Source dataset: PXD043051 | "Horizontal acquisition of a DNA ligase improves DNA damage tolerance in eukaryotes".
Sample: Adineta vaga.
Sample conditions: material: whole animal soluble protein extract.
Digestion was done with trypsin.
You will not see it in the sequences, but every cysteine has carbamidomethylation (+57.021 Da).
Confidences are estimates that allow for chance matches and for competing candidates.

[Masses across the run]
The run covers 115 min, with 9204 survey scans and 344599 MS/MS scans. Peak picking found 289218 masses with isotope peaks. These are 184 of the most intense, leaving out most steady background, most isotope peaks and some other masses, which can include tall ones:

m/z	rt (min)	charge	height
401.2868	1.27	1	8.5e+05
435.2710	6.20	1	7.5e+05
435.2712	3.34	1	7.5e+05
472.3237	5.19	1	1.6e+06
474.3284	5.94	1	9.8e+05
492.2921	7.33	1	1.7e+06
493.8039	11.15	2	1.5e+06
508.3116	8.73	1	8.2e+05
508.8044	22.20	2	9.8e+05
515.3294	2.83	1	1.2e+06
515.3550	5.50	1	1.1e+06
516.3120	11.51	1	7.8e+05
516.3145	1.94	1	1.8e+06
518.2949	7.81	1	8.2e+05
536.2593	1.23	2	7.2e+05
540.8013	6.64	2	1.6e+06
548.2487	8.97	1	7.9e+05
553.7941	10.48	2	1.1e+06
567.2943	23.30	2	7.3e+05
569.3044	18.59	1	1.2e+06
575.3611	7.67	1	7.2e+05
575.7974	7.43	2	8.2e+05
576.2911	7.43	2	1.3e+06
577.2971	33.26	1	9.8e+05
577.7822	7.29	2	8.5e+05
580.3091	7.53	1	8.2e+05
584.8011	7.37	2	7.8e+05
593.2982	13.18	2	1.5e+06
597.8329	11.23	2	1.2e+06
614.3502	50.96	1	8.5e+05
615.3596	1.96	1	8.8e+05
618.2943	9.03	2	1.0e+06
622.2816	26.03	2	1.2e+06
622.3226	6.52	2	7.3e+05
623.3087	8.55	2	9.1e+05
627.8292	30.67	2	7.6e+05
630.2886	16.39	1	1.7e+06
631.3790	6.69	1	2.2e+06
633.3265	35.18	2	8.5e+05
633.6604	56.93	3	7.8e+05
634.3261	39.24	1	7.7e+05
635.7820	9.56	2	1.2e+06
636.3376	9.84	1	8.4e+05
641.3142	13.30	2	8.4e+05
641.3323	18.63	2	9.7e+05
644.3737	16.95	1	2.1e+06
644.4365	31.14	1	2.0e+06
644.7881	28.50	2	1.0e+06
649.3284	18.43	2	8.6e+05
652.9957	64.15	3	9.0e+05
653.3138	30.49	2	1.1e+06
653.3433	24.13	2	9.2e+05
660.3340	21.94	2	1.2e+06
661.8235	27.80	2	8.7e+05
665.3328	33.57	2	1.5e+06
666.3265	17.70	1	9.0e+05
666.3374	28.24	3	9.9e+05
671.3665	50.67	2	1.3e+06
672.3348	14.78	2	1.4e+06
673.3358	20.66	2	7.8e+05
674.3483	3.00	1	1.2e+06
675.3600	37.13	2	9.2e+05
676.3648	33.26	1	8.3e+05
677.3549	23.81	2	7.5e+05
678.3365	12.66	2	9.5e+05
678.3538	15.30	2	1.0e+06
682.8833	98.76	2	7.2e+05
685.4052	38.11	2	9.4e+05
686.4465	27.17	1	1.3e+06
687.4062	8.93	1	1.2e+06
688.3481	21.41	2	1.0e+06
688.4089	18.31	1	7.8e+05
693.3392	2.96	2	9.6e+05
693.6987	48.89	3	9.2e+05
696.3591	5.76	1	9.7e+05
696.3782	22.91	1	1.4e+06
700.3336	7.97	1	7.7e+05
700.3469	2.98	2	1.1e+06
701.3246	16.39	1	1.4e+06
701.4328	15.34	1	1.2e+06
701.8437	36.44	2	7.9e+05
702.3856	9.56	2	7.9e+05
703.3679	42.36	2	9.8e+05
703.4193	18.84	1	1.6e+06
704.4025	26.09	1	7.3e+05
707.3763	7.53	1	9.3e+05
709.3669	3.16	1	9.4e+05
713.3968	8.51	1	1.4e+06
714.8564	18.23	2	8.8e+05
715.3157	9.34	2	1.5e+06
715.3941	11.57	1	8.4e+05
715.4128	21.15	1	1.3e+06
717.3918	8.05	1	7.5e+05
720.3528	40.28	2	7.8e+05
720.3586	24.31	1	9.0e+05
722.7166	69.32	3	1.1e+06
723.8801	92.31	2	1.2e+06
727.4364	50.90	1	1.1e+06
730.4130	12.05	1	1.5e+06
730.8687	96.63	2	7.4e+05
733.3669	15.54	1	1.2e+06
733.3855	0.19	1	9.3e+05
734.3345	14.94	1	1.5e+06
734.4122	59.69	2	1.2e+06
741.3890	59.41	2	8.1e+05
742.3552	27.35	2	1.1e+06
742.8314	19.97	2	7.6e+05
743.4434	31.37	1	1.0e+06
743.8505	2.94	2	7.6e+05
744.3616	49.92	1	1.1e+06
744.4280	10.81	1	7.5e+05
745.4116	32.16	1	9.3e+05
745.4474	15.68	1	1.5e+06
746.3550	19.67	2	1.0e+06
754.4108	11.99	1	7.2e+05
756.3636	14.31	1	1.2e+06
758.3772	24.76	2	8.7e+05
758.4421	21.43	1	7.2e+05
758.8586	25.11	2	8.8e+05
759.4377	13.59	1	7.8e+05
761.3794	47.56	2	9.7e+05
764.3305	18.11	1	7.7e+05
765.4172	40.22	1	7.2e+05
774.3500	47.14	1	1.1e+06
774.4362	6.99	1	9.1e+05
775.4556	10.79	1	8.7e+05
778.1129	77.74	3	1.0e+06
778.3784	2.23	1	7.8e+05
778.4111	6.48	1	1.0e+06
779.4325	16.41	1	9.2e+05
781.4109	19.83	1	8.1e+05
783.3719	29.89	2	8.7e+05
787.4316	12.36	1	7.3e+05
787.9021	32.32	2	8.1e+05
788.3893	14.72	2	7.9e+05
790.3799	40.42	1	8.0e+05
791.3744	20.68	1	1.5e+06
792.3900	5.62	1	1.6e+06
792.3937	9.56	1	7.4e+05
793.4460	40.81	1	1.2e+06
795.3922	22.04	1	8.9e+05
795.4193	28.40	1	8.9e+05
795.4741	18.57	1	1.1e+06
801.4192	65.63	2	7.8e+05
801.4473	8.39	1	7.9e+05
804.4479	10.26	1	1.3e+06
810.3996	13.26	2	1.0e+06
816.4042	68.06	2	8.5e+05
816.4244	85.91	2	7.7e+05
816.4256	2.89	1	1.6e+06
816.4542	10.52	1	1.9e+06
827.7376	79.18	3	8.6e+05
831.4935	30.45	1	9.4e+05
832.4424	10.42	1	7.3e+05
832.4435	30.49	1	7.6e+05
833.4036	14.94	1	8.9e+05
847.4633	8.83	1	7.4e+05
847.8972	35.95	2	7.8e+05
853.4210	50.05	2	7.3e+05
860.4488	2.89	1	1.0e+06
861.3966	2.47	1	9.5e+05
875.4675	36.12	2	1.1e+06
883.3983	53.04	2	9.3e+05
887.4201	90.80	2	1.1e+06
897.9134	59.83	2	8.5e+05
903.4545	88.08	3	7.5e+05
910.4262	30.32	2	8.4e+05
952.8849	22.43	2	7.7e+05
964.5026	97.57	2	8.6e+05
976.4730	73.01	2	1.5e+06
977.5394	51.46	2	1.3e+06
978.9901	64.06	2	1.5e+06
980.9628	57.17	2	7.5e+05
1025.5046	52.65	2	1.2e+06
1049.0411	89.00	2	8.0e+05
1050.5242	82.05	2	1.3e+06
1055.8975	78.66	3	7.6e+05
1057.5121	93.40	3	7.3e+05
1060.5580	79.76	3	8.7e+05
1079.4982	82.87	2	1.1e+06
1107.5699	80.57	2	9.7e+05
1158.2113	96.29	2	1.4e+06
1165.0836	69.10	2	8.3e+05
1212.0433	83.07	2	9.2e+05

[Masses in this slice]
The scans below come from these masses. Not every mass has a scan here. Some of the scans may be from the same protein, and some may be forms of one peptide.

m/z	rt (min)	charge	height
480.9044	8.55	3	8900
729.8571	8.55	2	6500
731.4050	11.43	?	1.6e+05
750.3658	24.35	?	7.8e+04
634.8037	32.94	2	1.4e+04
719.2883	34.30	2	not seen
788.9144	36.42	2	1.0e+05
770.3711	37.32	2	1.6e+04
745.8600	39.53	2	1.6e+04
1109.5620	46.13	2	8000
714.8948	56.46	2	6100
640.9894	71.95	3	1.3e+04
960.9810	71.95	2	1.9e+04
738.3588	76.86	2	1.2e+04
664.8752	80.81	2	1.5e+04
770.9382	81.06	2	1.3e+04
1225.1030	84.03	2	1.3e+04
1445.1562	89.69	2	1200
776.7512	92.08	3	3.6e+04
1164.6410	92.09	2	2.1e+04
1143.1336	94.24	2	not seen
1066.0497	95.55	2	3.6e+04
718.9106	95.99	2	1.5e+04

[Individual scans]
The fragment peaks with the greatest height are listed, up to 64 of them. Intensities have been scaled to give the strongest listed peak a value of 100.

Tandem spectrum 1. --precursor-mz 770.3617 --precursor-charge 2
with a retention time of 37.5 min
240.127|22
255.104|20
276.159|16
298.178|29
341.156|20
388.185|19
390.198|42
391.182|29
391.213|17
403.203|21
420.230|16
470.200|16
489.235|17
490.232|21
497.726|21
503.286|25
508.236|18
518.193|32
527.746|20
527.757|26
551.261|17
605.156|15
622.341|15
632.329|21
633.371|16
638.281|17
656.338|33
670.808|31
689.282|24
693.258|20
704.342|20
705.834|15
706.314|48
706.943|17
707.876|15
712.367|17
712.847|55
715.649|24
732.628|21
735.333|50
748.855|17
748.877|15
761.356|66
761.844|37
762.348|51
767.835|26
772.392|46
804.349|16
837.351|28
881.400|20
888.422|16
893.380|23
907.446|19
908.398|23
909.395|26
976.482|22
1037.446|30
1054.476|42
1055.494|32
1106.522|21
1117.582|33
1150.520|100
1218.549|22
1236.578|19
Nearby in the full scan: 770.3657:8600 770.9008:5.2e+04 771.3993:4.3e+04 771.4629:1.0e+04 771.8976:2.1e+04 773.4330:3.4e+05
Proposed peptides:
1) DRYEAAMAELNEK (0.99)
Protein: AAA+ ATPase domain-containing protein (EDS130_LOCUS30510, A0A815DJQ3, Adineta ricciae)
Ions assigned:
b2-NH3: 255.104
y2: 276.159
y3: 390.198
y4: 503.286
y5: 632.329
b6-NH3: 689.282
y12-NH3^2: 704.342
b6: 706.314
y12^2: 712.847
precursor-H2O^2: 761.356
precursor-NH3^2: 761.844
precursor-NH3^2 M+1: 762.348
b7: 837.351
y8-NH3: 888.422
b8: 908.398
b8 M+1: 909.395
y9: 976.482
b9: 1037.446
b10: 1150.520

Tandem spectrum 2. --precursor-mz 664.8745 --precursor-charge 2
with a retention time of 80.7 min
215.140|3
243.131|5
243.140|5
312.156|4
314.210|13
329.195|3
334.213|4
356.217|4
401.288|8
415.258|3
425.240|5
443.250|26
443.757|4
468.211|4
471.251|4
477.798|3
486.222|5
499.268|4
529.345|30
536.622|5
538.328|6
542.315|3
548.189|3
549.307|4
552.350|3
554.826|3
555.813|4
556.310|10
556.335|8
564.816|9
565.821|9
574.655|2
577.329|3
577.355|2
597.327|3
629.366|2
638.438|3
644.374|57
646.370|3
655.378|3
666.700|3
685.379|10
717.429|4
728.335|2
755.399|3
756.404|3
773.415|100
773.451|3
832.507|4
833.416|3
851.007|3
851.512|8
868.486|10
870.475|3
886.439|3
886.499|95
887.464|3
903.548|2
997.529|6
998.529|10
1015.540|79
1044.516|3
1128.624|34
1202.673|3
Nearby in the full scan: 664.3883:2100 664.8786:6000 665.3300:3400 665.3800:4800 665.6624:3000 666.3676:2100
Proposed peptides:
1) SLLELEDQLLR (0.99)
Protein: AAA+ ATPase domain-containing protein (EDS130_LOCUS30510, A0A815DJQ3, Adineta ricciae)
Ions assigned:
b3: 314.210
internal LLE: 356.217
y3: 401.288
a4: 415.258
b4-H2O: 425.240
b4: 443.250
y7^2: 443.757
internal LEDQ: 486.222
y8-H2O^2: 499.268
y4: 529.345
b5-H2O: 538.328
y9-H2O^2: 555.813
y9-NH3^2: 556.310
b5: 556.335
y9^2: 564.816
y5: 644.374
b6: 685.379
y6-H2O: 755.399
y6: 773.415
y7-H2O: 868.486
y7: 886.499
y8-H2O: 997.529
y8: 1015.540
y9: 1128.624

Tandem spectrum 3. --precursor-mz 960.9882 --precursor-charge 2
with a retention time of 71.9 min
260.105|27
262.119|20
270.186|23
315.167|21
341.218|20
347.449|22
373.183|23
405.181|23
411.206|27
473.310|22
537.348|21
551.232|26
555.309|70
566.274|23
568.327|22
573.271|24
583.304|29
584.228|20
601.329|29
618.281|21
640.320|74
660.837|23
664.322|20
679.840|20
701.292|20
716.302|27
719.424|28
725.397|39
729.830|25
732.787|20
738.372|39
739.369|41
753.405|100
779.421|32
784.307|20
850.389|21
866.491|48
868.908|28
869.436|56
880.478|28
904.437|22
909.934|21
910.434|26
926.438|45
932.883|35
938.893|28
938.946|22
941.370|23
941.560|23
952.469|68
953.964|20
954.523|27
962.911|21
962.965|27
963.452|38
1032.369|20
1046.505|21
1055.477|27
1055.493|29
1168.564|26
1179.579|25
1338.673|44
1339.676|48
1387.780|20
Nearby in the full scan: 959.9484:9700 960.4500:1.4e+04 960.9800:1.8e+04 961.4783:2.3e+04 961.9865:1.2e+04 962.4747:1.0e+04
Proposed peptides:
1) LANFHGIIESFEQYPR (0.99)
Protein: AAA+ ATPase domain-containing protein (EDS130_LOCUS30510, A0A815DJQ3, Adineta ricciae)
Ions assigned:
b5-NH3: 566.274
b5: 583.304
b6: 640.320
y11-H2O^2: 660.837
b12^2: 679.840
y12^2: 738.372
b7: 753.405
b8: 866.491
y15^2: 904.437
y7: 926.438
precursor-NH3^2: 952.469
y8: 1055.477
y9: 1168.564
y11: 1338.673
y11 M+1: 1339.676

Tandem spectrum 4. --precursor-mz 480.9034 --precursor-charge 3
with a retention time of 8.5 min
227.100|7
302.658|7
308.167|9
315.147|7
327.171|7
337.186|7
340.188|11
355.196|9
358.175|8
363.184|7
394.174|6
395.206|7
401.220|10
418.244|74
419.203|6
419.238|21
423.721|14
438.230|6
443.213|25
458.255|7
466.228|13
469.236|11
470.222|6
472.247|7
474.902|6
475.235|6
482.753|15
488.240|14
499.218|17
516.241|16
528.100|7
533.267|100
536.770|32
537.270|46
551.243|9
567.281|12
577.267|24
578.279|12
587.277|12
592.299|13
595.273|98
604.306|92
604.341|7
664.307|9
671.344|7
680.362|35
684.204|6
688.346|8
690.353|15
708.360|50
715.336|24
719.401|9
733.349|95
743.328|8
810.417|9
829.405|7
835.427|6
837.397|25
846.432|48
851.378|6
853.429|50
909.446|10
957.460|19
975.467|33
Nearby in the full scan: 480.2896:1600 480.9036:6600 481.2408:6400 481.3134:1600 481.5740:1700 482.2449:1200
Proposed peptides:
1) (pyro)-EEKPELEADKDR (0.70)
Protein: AAA+ ATPase domain-containing protein (EDS130_LOCUS30510, A0A815DJQ3, Adineta ricciae), if the peptide is right
Ions assigned:
y5^2: 302.658
internal EKP-H2O: 337.186
internal PEL: 340.188
internal EKP: 355.196
y6-H2O^2: 358.175
y3-NH3: 401.220
y3: 418.244
b7^2: 419.203
y7^2: 423.721
internal ELEA: 443.213
b4: 466.228
precursor-H2O^3: 474.902
precursor-NH3^3: 475.235
y8^2: 488.240
y4-NH3: 516.241
y4: 533.267
y9^2: 536.770
b10-H2O^2: 567.281
b5-H2O: 577.267
y5-NH3: 587.277
y10-NH3^2: 592.299
b5: 595.273
y5: 604.306
a6: 680.362
b6-H2O: 690.353
b6: 708.360
y6-H2O: 715.336
y6: 733.349
y7-NH3: 829.405
b7: 837.397
y7: 846.432
y8-H2O: 957.460
y8: 975.467

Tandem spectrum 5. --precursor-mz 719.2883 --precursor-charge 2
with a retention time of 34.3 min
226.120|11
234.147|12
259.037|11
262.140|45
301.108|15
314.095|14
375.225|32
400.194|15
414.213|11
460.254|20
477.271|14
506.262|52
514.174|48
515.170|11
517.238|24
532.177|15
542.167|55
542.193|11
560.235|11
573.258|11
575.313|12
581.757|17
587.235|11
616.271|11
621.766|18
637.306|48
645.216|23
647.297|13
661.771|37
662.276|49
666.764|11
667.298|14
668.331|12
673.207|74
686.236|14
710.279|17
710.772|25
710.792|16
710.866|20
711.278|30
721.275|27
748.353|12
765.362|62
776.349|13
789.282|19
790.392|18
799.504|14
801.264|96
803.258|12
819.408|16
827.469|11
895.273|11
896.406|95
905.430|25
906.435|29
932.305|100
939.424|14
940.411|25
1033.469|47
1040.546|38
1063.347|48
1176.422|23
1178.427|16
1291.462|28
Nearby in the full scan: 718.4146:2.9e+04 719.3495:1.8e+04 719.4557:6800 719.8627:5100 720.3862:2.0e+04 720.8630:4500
Proposed peptides:
1) DCEHMQMMLDK (0.99)
Protein: AAA+ ATPase domain-containing protein (EDS130_LOCUS30510, A0A815DJQ3, Adineta ricciae)
Ions assigned:
y2: 262.140
y3: 375.225
y4: 506.262
a4: 514.174
y8^2: 517.238
b8^2: 532.177
b4: 542.167
y9^2: 581.757
y5: 637.306
a5: 645.216
y10^2: 661.771
y10^2 M+1: 662.276
b5: 673.207
precursor-H2O^2: 710.279
precursor-NH3^2: 710.772
precursor-NH3^2 M+1: 711.278
y6: 765.362
b6: 801.264
y7: 896.406
b7: 932.305
y8: 1033.469
b8: 1063.347
b9: 1176.422
b10: 1291.462

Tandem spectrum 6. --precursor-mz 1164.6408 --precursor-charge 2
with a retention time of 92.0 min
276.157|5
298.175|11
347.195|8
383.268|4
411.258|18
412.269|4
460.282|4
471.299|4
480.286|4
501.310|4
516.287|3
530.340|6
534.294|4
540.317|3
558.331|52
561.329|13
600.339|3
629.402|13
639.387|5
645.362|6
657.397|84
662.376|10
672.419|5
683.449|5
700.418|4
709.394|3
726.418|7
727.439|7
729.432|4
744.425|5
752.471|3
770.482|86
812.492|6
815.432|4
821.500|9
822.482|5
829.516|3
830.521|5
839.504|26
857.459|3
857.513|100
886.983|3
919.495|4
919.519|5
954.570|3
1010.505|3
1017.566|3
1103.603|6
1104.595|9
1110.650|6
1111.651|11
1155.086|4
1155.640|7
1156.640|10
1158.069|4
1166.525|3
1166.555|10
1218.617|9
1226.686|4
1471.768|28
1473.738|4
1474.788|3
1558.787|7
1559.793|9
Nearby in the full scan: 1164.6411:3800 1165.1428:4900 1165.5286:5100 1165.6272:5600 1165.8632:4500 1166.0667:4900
Proposed peptides:
1) SPIIFVLSPGVDPSGSLTTLAEK (0.99)
Protein: AAA+ ATPase domain-containing protein (EDS130_LOCUS30510, A0A815DJQ3, Adineta ricciae)
Ions assigned:
y2: 276.157
b3: 298.175
y3: 347.195
a4: 383.268
b4: 411.258
y4: 460.282
internal PIIF: 471.299
b5-H2O: 540.317
b5: 558.331
y5: 561.329
a6: 629.402
b6-H2O: 639.387
b6: 657.397
y6: 662.376
internal PIIFVL: 683.449
b7-H2O: 752.471
b7: 770.482
a8: 829.516
b8-H2O: 839.504
b8: 857.513
y9: 919.519
b9: 954.570
y11: 1103.603
b11: 1110.650
precursor-H2O^2: 1155.640
y12: 1218.617
y15: 1471.768
y16: 1558.787
y16 M+1: 1559.793

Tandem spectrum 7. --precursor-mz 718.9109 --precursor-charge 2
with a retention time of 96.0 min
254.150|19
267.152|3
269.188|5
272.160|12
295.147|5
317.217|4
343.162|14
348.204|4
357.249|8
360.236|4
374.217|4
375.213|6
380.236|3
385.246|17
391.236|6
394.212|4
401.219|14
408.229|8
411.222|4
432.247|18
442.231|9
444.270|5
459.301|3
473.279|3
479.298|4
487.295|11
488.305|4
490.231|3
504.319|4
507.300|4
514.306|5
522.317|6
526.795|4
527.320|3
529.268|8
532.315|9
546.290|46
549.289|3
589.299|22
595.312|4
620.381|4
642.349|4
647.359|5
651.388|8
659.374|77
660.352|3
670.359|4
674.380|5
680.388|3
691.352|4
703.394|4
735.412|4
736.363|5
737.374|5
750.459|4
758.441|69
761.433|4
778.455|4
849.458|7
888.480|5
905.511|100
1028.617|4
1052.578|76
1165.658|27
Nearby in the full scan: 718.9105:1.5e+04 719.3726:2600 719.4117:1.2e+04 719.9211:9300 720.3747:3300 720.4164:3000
Proposed peptides:
1) ASILFFVLNDLGK (0.99)
Protein: AAA+ ATPase domain-containing protein (EDS130_LOCUS30510, A0A815DJQ3, Adineta ricciae)
Ions assigned:
b3-H2O: 254.150
internal FF-CO: 267.152
b3: 272.160
internal FF: 295.147
y3: 317.217
internal LND: 343.162
a4: 357.249
b4: 385.246
internal FFV: 394.212
internal LFF: 408.229
y4: 432.247
internal VLND: 442.231
a5: 504.319
internal LFFV: 507.300
b5-H2O: 514.306
y9^2: 526.795
y5-NH3: 529.268
b5: 532.315
y5: 546.290
y6-NH3: 642.349
y6: 659.374
a7: 750.459
y7: 758.441
b7: 778.455
y8-NH3: 888.480
y8: 905.511
y9: 1052.578
y10: 1165.658

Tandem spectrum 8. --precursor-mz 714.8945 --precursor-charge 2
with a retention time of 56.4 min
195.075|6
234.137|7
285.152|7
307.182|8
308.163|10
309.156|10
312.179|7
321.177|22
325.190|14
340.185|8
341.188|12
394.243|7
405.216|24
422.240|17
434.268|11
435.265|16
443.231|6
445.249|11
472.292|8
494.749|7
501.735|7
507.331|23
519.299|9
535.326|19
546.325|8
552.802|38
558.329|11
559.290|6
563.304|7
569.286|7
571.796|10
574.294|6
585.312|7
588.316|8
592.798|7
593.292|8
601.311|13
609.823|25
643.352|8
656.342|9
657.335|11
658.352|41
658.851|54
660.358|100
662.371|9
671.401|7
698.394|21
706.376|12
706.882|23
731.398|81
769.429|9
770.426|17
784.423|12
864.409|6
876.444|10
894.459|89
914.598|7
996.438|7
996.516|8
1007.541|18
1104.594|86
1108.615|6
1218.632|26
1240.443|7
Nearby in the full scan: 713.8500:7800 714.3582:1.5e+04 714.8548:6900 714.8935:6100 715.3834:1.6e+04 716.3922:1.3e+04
Proposed peptides:
1) LPNPLYAPEISSK (0.99)
Protein: AAA+ ATPase domain-containing protein (EDS130_LOCUS30510, A0A815DJQ3, Adineta ricciae)
Ions assigned:
b3-H2O: 307.182
b3-NH3: 308.163
internal PNP: 309.156
y3: 321.177
b3: 325.190
internal PEI: 340.185
b4-NH3: 405.216
b4: 422.240
y4: 434.268
internal PLYA: 445.249
a5: 507.331
b5: 535.326
y10^2: 552.802
y5: 563.304
y11-NH3^2: 601.311
y11^2: 609.823
internal PNPLYA: 656.342
y12^2: 658.352
y12^2 M+1: 658.851
y6: 660.358
b6: 698.394
precursor-NH3^2: 706.376
y7: 731.398
b7: 769.429
y8-H2O: 876.444
y8: 894.459
y9: 1007.541
y10: 1104.594
b10: 1108.615
y11: 1218.632

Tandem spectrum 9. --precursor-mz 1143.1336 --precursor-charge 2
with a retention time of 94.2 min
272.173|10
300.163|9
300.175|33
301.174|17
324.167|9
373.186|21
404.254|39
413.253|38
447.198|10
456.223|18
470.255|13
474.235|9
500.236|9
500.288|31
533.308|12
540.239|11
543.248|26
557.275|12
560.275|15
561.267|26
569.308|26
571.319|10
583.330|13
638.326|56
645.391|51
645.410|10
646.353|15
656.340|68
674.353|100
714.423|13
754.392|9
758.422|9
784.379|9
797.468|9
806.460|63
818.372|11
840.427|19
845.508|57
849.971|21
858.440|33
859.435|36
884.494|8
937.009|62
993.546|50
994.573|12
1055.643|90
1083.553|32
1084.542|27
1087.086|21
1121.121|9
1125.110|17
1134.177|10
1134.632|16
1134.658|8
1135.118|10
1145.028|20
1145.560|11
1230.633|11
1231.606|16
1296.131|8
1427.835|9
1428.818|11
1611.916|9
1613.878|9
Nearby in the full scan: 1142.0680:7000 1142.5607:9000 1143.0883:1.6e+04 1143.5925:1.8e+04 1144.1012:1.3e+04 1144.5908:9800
Proposed peptides:
1) LWLSSSPSPQFPISILQSGIK (0.99)
Protein: AAA+ ATPase domain-containing protein (EDS130_LOCUS30510, A0A815DJQ3, Adineta ricciae)
Ions assigned:
a2: 272.173
b2: 300.175
internal PQF: 373.186
y4: 404.254
b3: 413.253
internal WLSS: 474.235
b4: 500.288
internal PSPQF: 557.275
b5-H2O: 569.308
internal PQFPI: 583.330
y6: 645.391
a6: 646.353
b6-H2O: 656.340
b6: 674.353
y13^2: 714.423
y15-H2O^2: 797.468
y15^2: 806.460
b8-H2O: 840.427
y8: 845.508
y16^2: 849.971
b8: 858.440
y17-H2O^2: 884.494
y18^2: 937.009
y19^2: 993.546
y10: 1055.643
b10: 1083.553
precursor-NH3^2: 1134.632
b11: 1230.633
y13: 1427.835
y15: 1611.916

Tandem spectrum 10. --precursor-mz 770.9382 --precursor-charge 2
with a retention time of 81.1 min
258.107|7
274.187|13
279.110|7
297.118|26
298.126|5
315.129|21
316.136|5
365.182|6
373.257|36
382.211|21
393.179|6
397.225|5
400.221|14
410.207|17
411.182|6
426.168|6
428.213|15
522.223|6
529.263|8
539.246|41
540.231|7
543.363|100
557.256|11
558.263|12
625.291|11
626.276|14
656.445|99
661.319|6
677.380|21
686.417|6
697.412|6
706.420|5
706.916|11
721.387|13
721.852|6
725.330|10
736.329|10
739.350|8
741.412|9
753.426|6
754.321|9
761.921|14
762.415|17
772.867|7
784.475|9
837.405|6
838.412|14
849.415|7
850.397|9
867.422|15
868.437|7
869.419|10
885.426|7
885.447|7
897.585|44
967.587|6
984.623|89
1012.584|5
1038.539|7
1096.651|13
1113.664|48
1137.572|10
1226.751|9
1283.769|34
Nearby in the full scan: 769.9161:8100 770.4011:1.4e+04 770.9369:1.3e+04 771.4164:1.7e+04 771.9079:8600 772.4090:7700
Proposed peptides:
1) EQGLESQLLGIVVR (0.99)
Protein: AAA+ ATPase domain-containing protein (EDS130_LOCUS30510, A0A815DJQ3, Adineta ricciae)
Ions assigned:
b2: 258.107
y2: 274.187
b3-H2O: 297.118
b3: 315.129
y3: 373.257
a4: 400.221
b4-H2O: 410.207
b4-NH3: 411.182
b4: 428.213
a5: 529.263
b5-H2O: 539.246
b5-NH3: 540.231
y5: 543.363
b5: 557.256
b6-H2O: 626.276
y6: 656.445
y13-H2O^2: 697.412
y13^2: 706.420
precursor-H2O^2: 761.921
precursor-NH3^2: 762.415
b8-H2O: 867.422
b8: 885.426
y8: 897.585
y9-NH3: 967.587
y9: 984.623
y10-NH3: 1096.651
y10: 1113.664
y11: 1226.751
y12: 1283.769

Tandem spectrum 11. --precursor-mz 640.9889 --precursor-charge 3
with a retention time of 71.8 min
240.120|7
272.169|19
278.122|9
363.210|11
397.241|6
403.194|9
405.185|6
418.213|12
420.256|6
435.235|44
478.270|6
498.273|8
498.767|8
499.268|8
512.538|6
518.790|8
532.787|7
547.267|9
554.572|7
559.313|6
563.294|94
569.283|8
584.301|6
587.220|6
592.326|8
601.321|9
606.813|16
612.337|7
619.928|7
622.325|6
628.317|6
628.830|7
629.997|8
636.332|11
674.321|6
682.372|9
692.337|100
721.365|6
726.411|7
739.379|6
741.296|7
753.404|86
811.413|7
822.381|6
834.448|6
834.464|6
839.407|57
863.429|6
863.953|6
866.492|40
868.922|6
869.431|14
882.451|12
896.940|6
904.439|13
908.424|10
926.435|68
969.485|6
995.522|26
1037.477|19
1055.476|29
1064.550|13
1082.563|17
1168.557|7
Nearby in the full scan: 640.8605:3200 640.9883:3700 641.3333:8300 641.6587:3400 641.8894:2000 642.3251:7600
Same neutral mass as scan 3, in a different charge state and at about the same time. Shared peaks include scan 3's b7, b8, y7, y8, y9 and y15^2.
Proposed peptides:
1) LANFHGIIESFEQYPR (0.99)
Protein: AAA+ ATPase domain-containing protein (EDS130_LOCUS30510, A0A815DJQ3, Adineta ricciae)
Ions assigned:
y2: 272.169
y3-NH3: 418.213
y3: 435.235
b9^2: 498.273
b10-H2O^2: 532.787
y4: 563.294
b11-NH3^2: 606.813
y5-H2O: 674.321
y5: 692.337
b7: 753.404
y6-NH3: 822.381
y6: 839.407
b8: 866.492
y14^2: 868.922
y15^2: 904.439
y7-H2O: 908.424
y7: 926.435
b9: 995.522
y8-H2O: 1037.477
y8: 1055.476
b10-H2O: 1064.550
b10: 1082.563
y9: 1168.557

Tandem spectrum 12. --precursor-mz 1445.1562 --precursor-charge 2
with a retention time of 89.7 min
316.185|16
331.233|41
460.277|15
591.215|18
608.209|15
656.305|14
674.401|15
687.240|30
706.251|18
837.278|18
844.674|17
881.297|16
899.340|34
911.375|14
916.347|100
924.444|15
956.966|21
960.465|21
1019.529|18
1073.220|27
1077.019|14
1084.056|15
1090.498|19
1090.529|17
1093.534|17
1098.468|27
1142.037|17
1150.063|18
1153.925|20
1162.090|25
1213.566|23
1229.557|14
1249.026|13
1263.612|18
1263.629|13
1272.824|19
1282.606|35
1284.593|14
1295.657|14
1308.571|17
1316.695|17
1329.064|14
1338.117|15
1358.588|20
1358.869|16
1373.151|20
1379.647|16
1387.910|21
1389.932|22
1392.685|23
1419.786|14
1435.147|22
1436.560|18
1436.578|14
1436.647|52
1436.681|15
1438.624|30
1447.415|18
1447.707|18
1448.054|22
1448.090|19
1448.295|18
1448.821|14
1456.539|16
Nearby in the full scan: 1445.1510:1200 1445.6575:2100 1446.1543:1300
Proposed peptides:
1) ESQMDNPNPQWLADSSWDNITELAK (0.90)
Protein: AAA+ ATPase domain-containing protein (EDS130_LOCUS30510, A0A815DJQ3, Adineta ricciae)
Ions assigned:
y3: 331.233
y4: 460.277
b5: 591.215
y6: 674.401
b6-H2O: 687.240
b8: 916.347
y20^2: 1150.063
y11: 1263.629
precursor-NH3^2: 1436.647

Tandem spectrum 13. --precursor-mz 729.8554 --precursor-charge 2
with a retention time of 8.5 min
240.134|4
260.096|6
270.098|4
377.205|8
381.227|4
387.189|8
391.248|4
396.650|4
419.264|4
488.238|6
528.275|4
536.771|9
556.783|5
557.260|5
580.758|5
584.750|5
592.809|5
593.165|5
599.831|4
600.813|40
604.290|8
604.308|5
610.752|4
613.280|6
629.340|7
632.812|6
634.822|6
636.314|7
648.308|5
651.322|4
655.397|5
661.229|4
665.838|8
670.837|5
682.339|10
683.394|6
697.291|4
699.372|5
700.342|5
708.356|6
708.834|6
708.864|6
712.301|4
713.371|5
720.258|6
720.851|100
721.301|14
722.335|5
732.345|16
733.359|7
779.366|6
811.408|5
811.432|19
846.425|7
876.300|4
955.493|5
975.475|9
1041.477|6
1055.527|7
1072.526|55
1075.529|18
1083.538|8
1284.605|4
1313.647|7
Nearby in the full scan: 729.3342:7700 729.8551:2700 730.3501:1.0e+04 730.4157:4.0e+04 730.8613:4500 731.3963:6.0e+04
Proposed peptides:
1) EEKPELEADKDR (0.98)
Protein: AAA+ ATPase domain-containing protein (EDS130_LOCUS30510, A0A815DJQ3, Adineta ricciae)
Ions assigned:
b3: 387.189
y8^2: 488.238
y9^2: 536.771
y10^2: 600.813
y5: 604.308
b5: 613.280
b6-H2O: 708.356
precursor-H2O^2: 720.851
y6: 733.359
y7: 846.425
y8: 975.475
b9: 1041.477
y9: 1072.526
b11: 1284.605

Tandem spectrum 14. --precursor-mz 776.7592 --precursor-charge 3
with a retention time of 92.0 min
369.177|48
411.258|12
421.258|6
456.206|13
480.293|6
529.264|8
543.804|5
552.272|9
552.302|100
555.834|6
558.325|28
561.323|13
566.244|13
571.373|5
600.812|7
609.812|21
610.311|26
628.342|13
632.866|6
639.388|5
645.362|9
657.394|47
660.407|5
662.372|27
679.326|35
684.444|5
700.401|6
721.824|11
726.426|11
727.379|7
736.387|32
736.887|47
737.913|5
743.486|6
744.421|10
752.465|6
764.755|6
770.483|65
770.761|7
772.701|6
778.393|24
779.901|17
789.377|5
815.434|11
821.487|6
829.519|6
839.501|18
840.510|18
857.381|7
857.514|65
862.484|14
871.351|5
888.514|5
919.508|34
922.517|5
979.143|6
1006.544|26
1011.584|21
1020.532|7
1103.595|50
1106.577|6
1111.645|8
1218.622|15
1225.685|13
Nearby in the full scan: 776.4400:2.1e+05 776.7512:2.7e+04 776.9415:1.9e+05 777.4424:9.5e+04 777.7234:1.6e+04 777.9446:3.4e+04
Same neutral mass as scan 6, at another charge and at about the same time. The peaks in common include scan 6's b6, b7, b8, y5, y6, y9, y11 and y12.
Proposed peptides:
1) SPIIFVLSPGVDPSGSLTTLAEK (0.99)
Protein: AAA+ ATPase domain-containing protein (EDS130_LOCUS30510, A0A815DJQ3, Adineta ricciae)
Ions assigned:
internal PGVD: 369.177
b4: 411.258
y11^2: 552.302
b5: 558.325
y5: 561.323
y12-H2O^2: 600.812
y12^2: 609.812
y12^2 M+1: 610.311
b6-H2O: 639.388
b6: 657.394
y6: 662.372
y15-H2O^2: 727.379
y15^2: 736.387
y15^2 M+1: 736.887
b7-H2O: 752.465
b7: 770.483
precursor-H2O^3: 770.761
y16^2: 779.901
a8: 829.519
b8-H2O: 839.501
b8-H2O M+1: 840.510
b8: 857.514
y8: 862.484
y9: 919.508
y10: 1006.544
b10: 1011.584
y11: 1103.595
y12: 1218.622
b12: 1225.685

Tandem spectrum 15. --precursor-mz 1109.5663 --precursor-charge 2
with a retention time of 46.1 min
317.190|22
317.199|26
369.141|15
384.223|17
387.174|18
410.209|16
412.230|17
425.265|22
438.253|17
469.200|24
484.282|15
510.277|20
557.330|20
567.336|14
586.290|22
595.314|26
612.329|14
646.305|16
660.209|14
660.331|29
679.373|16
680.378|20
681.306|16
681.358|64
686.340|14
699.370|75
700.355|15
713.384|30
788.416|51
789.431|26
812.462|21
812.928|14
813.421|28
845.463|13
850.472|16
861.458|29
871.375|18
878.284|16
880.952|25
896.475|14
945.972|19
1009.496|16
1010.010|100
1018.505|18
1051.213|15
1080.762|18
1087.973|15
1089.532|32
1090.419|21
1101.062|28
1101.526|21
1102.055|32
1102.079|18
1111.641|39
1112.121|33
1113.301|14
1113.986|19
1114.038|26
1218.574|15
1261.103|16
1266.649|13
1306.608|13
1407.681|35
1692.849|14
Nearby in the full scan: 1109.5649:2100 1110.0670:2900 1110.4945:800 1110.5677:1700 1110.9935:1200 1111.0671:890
Proposed peptides:
1) TVQEQLITSEATEKDIDAAR (0.99)
Protein: AAA+ ATPase domain-containing protein (EDS130_LOCUS30510, A0A815DJQ3, Adineta ricciae)
Ions assigned:
y3: 317.190
b5: 586.290
y6: 660.331
b6-H2O: 681.358
b6: 699.370
y7: 788.416
b7: 812.462
y16^2: 880.952
b8-NH3: 896.475
y18^2: 1009.496
y9: 1018.505
y10: 1089.532
precursor-NH3^2: 1101.062
y11: 1218.574

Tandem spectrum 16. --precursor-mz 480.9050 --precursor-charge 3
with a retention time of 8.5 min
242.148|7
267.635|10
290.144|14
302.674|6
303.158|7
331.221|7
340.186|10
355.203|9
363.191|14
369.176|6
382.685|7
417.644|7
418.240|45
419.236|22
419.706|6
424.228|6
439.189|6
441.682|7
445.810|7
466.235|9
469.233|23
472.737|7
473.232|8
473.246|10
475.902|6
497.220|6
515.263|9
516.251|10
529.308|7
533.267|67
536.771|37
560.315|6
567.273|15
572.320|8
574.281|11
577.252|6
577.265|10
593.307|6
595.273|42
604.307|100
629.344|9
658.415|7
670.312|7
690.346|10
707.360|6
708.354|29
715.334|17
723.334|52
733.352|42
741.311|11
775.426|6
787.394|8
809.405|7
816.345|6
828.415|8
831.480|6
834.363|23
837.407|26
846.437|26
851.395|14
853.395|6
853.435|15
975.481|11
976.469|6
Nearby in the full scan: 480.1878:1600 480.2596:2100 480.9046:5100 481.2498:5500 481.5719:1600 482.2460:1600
Relative to scan 13, this peptide measures about 18.00 Da lighter. Recurring here: scan 13's y5, y6, y7, y8 and y9^2. Moved by the same mass: that scan's b3 to 369.176, b5 to 595.273.
Proposed peptides:
1) (pyro)-EEKPELEADKDR (0.70)
Protein: AAA+ ATPase domain-containing protein (EDS130_LOCUS30510, A0A815DJQ3, Adineta ricciae), if the peptide is right
Ions assigned:
y2: 290.144
internal PEL: 340.186
b3: 369.176
y3: 418.240
b4: 466.235
internal PELE: 469.233
y4-H2O: 515.263
y4-NH3: 516.251
y4: 533.267
y9^2: 536.771
b10-H2O^2: 567.273
b5-H2O: 577.265
b5: 595.273
y5: 604.307
b6-H2O: 690.346
b6: 708.354
y6-H2O: 715.334
y6: 733.352
a7: 809.405
y7-H2O: 828.415
b7: 837.407
y7: 846.437
y8: 975.481

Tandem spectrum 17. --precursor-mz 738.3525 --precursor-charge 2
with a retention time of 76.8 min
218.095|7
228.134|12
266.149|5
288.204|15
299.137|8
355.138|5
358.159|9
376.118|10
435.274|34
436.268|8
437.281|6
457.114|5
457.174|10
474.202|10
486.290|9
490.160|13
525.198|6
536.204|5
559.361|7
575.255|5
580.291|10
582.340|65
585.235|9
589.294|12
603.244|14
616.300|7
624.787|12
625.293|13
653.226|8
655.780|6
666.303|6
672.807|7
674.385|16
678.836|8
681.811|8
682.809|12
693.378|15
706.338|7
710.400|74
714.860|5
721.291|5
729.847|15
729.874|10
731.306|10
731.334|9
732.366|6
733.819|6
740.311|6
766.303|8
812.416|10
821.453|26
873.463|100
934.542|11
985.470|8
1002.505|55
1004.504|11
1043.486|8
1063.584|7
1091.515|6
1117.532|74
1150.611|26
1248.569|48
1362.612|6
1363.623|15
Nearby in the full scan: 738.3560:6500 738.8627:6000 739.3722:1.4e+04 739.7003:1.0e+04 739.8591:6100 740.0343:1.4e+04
Proposed peptides:
1) INMDEYQFFLR (0.99)
Protein: AAA+ ATPase domain-containing protein (EDS130_LOCUS30510, A0A815DJQ3, Adineta ricciae)
Ions assigned:
b2: 228.134
y2: 288.204
internal MDE: 376.118
y3: 435.274
b4-NH3: 457.174
b4: 474.202
internal NMDE: 490.160
y4: 582.340
b5-H2O: 585.235
b5: 603.244
y9^2: 624.787
y9^2 M+1: 625.293
y10-H2O^2: 672.807
y10^2: 681.811
y5-NH3: 693.378
y5: 710.400
precursor-NH3^2: 729.847
b6: 766.303
y6: 873.463
y7-NH3: 985.470
y7: 1002.505
y8: 1117.532
y9: 1248.569
y10: 1362.612

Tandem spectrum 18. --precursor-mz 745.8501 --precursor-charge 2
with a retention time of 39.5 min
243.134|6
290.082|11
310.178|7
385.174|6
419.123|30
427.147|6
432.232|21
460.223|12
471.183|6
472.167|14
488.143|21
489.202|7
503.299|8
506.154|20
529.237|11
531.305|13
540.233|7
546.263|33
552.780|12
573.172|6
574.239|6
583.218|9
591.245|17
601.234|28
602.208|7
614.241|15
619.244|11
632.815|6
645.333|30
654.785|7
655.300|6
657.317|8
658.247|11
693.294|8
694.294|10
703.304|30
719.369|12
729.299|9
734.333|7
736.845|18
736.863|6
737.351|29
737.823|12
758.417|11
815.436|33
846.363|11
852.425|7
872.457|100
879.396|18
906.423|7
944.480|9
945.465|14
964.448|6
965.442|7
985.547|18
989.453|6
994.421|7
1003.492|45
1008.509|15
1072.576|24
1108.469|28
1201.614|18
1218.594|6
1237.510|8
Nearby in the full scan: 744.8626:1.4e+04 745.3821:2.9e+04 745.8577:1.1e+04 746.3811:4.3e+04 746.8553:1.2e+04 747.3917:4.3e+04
Proposed peptides:
1) CEESLGGLVNEQR (0.99)
Protein: AAA+ ATPase domain-containing protein (EDS130_LOCUS30510, A0A815DJQ3, Adineta ricciae)
Ions assigned:
b2: 290.082
b3: 419.123
b4-H2O: 488.143
b4: 506.154
y4-NH3: 529.237
y4: 546.263
a5: 591.245
b5-H2O: 601.234
b5: 619.244
y5: 645.333
y12-NH3^2: 657.317
b6-H2O: 658.247
precursor-H2O^2: 736.845
precursor-H2O^2 M+1: 737.351
y6: 758.417
y7: 815.436
b8: 846.363
y8: 872.457
y9: 985.547
y10: 1072.576
y11: 1201.614
Another precursor seems to contribute: SPAENDCGMVAWR (2+, m/z 746.82): b4 385.174, y3 432.232, y4 531.305, b6 614.241, y6 719.369, y7 879.396, y8 994.421, y9 1108.469, y10 1237.510

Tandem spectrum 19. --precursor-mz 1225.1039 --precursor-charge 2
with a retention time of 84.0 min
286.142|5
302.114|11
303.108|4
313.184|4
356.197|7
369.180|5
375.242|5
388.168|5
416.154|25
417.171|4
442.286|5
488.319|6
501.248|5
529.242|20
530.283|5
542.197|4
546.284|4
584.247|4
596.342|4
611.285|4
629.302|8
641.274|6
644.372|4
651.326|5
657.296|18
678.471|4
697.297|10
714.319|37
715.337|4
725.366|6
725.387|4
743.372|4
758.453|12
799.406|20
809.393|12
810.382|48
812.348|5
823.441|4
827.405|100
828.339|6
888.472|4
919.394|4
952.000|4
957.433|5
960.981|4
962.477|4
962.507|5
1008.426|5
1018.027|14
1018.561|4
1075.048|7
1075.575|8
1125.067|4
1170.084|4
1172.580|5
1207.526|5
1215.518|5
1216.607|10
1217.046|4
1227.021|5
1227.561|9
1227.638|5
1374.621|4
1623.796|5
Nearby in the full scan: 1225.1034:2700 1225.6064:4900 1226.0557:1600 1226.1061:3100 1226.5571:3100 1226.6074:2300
Proposed peptides:
1) DWNIQGLPSDTFSTENGVIVTR (0.99)
Protein: AAA+ ATPase domain-containing protein (EDS130_LOCUS30510, A0A815DJQ3, Adineta ricciae)
Ions assigned:
b2: 302.114
y3: 375.242
a3: 388.168
b3: 416.154
y4: 488.319
a4: 501.248
b4: 529.242
a5: 629.302
b5: 657.296
b6-NH3: 697.297
b6: 714.319
y7: 758.453
a7: 799.406
b7-H2O: 809.393
b7-NH3: 810.382
b7: 827.405
y18^2: 960.981
y10: 1075.575
precursor-NH3^2: 1216.607
b11: 1227.561
b12: 1374.621

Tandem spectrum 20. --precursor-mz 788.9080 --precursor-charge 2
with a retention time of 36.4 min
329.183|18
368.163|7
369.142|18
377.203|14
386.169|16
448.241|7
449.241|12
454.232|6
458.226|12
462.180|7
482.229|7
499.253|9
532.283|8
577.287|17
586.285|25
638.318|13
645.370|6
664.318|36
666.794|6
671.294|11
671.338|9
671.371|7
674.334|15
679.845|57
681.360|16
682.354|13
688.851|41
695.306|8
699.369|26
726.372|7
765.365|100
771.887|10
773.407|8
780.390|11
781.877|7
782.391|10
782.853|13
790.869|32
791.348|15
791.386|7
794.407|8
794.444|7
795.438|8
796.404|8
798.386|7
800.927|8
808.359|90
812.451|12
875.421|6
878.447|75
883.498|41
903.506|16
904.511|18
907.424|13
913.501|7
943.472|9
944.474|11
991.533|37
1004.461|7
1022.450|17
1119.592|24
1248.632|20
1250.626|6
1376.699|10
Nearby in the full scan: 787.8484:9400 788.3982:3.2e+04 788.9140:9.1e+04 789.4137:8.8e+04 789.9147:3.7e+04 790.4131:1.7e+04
Against scan 15, this peptide measures about 641.32 Da lighter. Recurring here: scan 15's b5, b6 and b7. Moved by the same mass, divided by the ion's charge: that scan's y18^2 to 688.851 (y12^2 here).
Proposed peptides:
1) TVQEQLITSEATEK (0.99)
Protein: AAA+ ATPase domain-containing protein (EDS130_LOCUS30510, A0A815DJQ3, Adineta ricciae)
Ions assigned:
b3: 329.183
y3: 377.203
internal QEQ: 386.169
y4: 448.241
b4: 458.226
internal QEQL: 499.253
y5: 577.287
b5: 586.285
y6: 664.318
a6: 671.371
y12-H2O^2: 679.845
b6-H2O: 681.360
y12^2: 688.851
b6: 699.369
y7: 765.365
precursor-NH3^2: 780.390
b7-H2O: 794.444
b7: 812.451
y8: 878.447
b8: 913.501
y9: 991.533
y10: 1119.592
y11: 1248.632
y12: 1376.699

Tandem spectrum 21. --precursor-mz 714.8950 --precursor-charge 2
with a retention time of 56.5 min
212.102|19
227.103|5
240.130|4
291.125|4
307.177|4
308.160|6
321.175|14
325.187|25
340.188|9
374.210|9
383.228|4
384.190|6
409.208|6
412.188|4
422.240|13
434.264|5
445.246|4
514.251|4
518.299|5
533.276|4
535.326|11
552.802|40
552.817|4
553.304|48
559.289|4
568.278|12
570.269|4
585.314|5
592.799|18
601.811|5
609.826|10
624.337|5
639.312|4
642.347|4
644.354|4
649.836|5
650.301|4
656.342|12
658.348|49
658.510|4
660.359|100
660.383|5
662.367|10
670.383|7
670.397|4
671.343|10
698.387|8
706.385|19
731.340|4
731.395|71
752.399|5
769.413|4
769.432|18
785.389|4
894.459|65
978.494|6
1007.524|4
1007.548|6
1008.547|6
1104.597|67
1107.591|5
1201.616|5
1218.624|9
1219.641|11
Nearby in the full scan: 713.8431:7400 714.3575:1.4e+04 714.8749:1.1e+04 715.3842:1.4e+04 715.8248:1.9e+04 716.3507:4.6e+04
Same precursor as scan 8 and at about the same time. Shared peaks include that scan's y7, y8, y9, y10, y10^2, y11, y11^2 and y12^2.
Proposed peptides:
1) LPNPLYAPEISSK (0.99)
Protein: AAA+ ATPase domain-containing protein (EDS130_LOCUS30510, A0A815DJQ3, Adineta ricciae)
Ions assigned:
internal PN: 212.102
internal PE: 227.103
b3-H2O: 307.177
b3-NH3: 308.160
y3: 321.175
b3: 325.187
internal PEI: 340.188
internal PLY: 374.210
b4: 422.240
y4: 434.264
internal PLYA: 445.246
internal PEISS: 514.251
b5-NH3: 518.299
b5: 535.326
y10^2: 552.802
y10^2 M+1: 553.304
y11^2: 609.826
y6-H2O: 642.347
y12-NH3^2: 649.836
internal PNPLYA: 656.342
y12^2: 658.348
y6: 660.359
a6: 670.397
internal PLYAPE: 671.343
b6: 698.387
precursor-NH3^2: 706.385
y7: 731.395
b7-NH3: 752.399
b7: 769.432
y8: 894.459
b9-NH3: 978.494
y9: 1007.548
y9 M+1: 1008.547
y10: 1104.597
y11-NH3: 1201.616
y11: 1218.624

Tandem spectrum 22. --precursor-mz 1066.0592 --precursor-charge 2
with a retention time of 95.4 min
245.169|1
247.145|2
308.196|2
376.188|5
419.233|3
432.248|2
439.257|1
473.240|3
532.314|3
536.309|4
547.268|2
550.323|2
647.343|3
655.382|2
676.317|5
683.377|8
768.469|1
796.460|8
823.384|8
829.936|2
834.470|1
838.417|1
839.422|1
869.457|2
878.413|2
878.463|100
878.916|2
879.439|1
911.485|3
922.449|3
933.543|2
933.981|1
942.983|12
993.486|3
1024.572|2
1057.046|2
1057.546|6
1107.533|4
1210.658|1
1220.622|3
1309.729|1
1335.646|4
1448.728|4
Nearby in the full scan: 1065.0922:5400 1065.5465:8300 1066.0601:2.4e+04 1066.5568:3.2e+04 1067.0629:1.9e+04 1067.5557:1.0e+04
Proposed peptides: not identified

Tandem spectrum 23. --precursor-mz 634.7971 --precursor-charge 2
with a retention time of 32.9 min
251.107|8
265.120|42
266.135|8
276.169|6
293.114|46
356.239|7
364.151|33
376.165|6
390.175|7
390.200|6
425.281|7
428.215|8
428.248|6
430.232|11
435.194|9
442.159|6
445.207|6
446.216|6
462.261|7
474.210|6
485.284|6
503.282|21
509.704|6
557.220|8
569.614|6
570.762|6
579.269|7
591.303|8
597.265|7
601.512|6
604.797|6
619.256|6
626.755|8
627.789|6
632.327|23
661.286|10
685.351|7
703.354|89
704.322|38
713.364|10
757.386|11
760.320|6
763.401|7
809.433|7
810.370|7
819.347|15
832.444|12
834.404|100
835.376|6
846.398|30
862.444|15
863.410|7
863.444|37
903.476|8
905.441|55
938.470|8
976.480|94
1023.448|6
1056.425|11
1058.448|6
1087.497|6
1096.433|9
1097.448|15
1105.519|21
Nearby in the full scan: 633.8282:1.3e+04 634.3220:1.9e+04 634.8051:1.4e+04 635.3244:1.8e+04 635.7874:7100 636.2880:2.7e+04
Compared with scan 1, the neutral mass is about 271.13 Da lighter. The peaks in common include that scan's y3, y4, y5 and y9. Shifted by that mass: scan 1's b6 to 435.194 (b4 here).
Proposed peptides:
1) YEAAMAELNEK (0.99)
Protein: AAA+ ATPase domain-containing protein (EDS130_LOCUS30510, A0A815DJQ3, Adineta ricciae)
Ions assigned:
a2: 265.120
b2: 293.114
b3: 364.151
y3: 390.200
internal AELN: 428.215
b4: 435.194
y4: 503.282
b6-H2O: 619.256
y5: 632.327
y6-H2O: 685.351
y7: 834.404
y8: 905.441
y9: 976.480
y10: 1105.519

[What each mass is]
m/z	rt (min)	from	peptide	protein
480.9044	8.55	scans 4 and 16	(pyro)-EEKPELEADKDR (uncertain)	AAA+ ATPase domain-containing protein (A0A815DJQ3), if the peptide is right
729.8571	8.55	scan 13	EEKPELEADKDR	AAA+ ATPase domain-containing protein (A0A815DJQ3)
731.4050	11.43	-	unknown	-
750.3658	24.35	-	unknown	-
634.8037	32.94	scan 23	YEAAMAELNEK	AAA+ ATPase domain-containing protein (A0A815DJQ3)
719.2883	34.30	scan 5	DCEHMQMMLDK	AAA+ ATPase domain-containing protein (A0A815DJQ3)
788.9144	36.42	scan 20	TVQEQLITSEATEK	AAA+ ATPase domain-containing protein (A0A815DJQ3)
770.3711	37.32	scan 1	DRYEAAMAELNEK	AAA+ ATPase domain-containing protein (A0A815DJQ3)
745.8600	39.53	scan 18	CEESLGGLVNEQR	AAA+ ATPase domain-containing protein (A0A815DJQ3)
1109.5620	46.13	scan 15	TVQEQLITSEATEKDIDAAR	AAA+ ATPase domain-containing protein (A0A815DJQ3)
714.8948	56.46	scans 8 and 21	LPNPLYAPEISSK	AAA+ ATPase domain-containing protein (A0A815DJQ3)
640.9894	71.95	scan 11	LANFHGIIESFEQYPR	AAA+ ATPase domain-containing protein (A0A815DJQ3)
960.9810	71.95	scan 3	LANFHGIIESFEQYPR	AAA+ ATPase domain-containing protein (A0A815DJQ3)
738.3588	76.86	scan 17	INMDEYQFFLR	AAA+ ATPase domain-containing protein (A0A815DJQ3)
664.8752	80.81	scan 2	SLLELEDQLLR	AAA+ ATPase domain-containing protein (A0A815DJQ3)
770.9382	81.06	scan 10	EQGLESQLLGIVVR	AAA+ ATPase domain-containing protein (A0A815DJQ3)
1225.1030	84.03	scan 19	DWNIQGLPSDTFSTENGVIVTR	AAA+ ATPase domain-containing protein (A0A815DJQ3)
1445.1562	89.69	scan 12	ESQMDNPNPQWLADSSWDNITELAK	AAA+ ATPase domain-containing protein (A0A815DJQ3)
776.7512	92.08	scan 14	SPIIFVLSPGVDPSGSLTTLAEK	AAA+ ATPase domain-containing protein (A0A815DJQ3)
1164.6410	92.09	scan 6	SPIIFVLSPGVDPSGSLTTLAEK	AAA+ ATPase domain-containing protein (A0A815DJQ3)
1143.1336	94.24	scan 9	LWLSSSPSPQFPISILQSGIK	AAA+ ATPase domain-containing protein (A0A815DJQ3)
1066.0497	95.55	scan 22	unknown	-
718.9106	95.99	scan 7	ASILFFVLNDLGK	AAA+ ATPase domain-containing protein (A0A815DJQ3)

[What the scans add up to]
- Scans 1, 2, 3, 5, 6, 7, 8, 9, 10, 11, 12, 13, 14, 15, 17, 18, 19, 20, 21 and 23: 17 peptides of AAA+ ATPase domain-containing protein (EDS130_LOCUS30510, A0A815DJQ3, Adineta ricciae). These scans cover residues 3379-3391, 3555-3567, 3605-3615, 3703-3724, 3826-3838, 3848-3873, 3884-3894, 3922-3941, 3951-3963, 4038-4048, 4056-4096, 4171-4193 and 4260-4280 of its 4776 residues. Scans 4 and 16 may belong here too.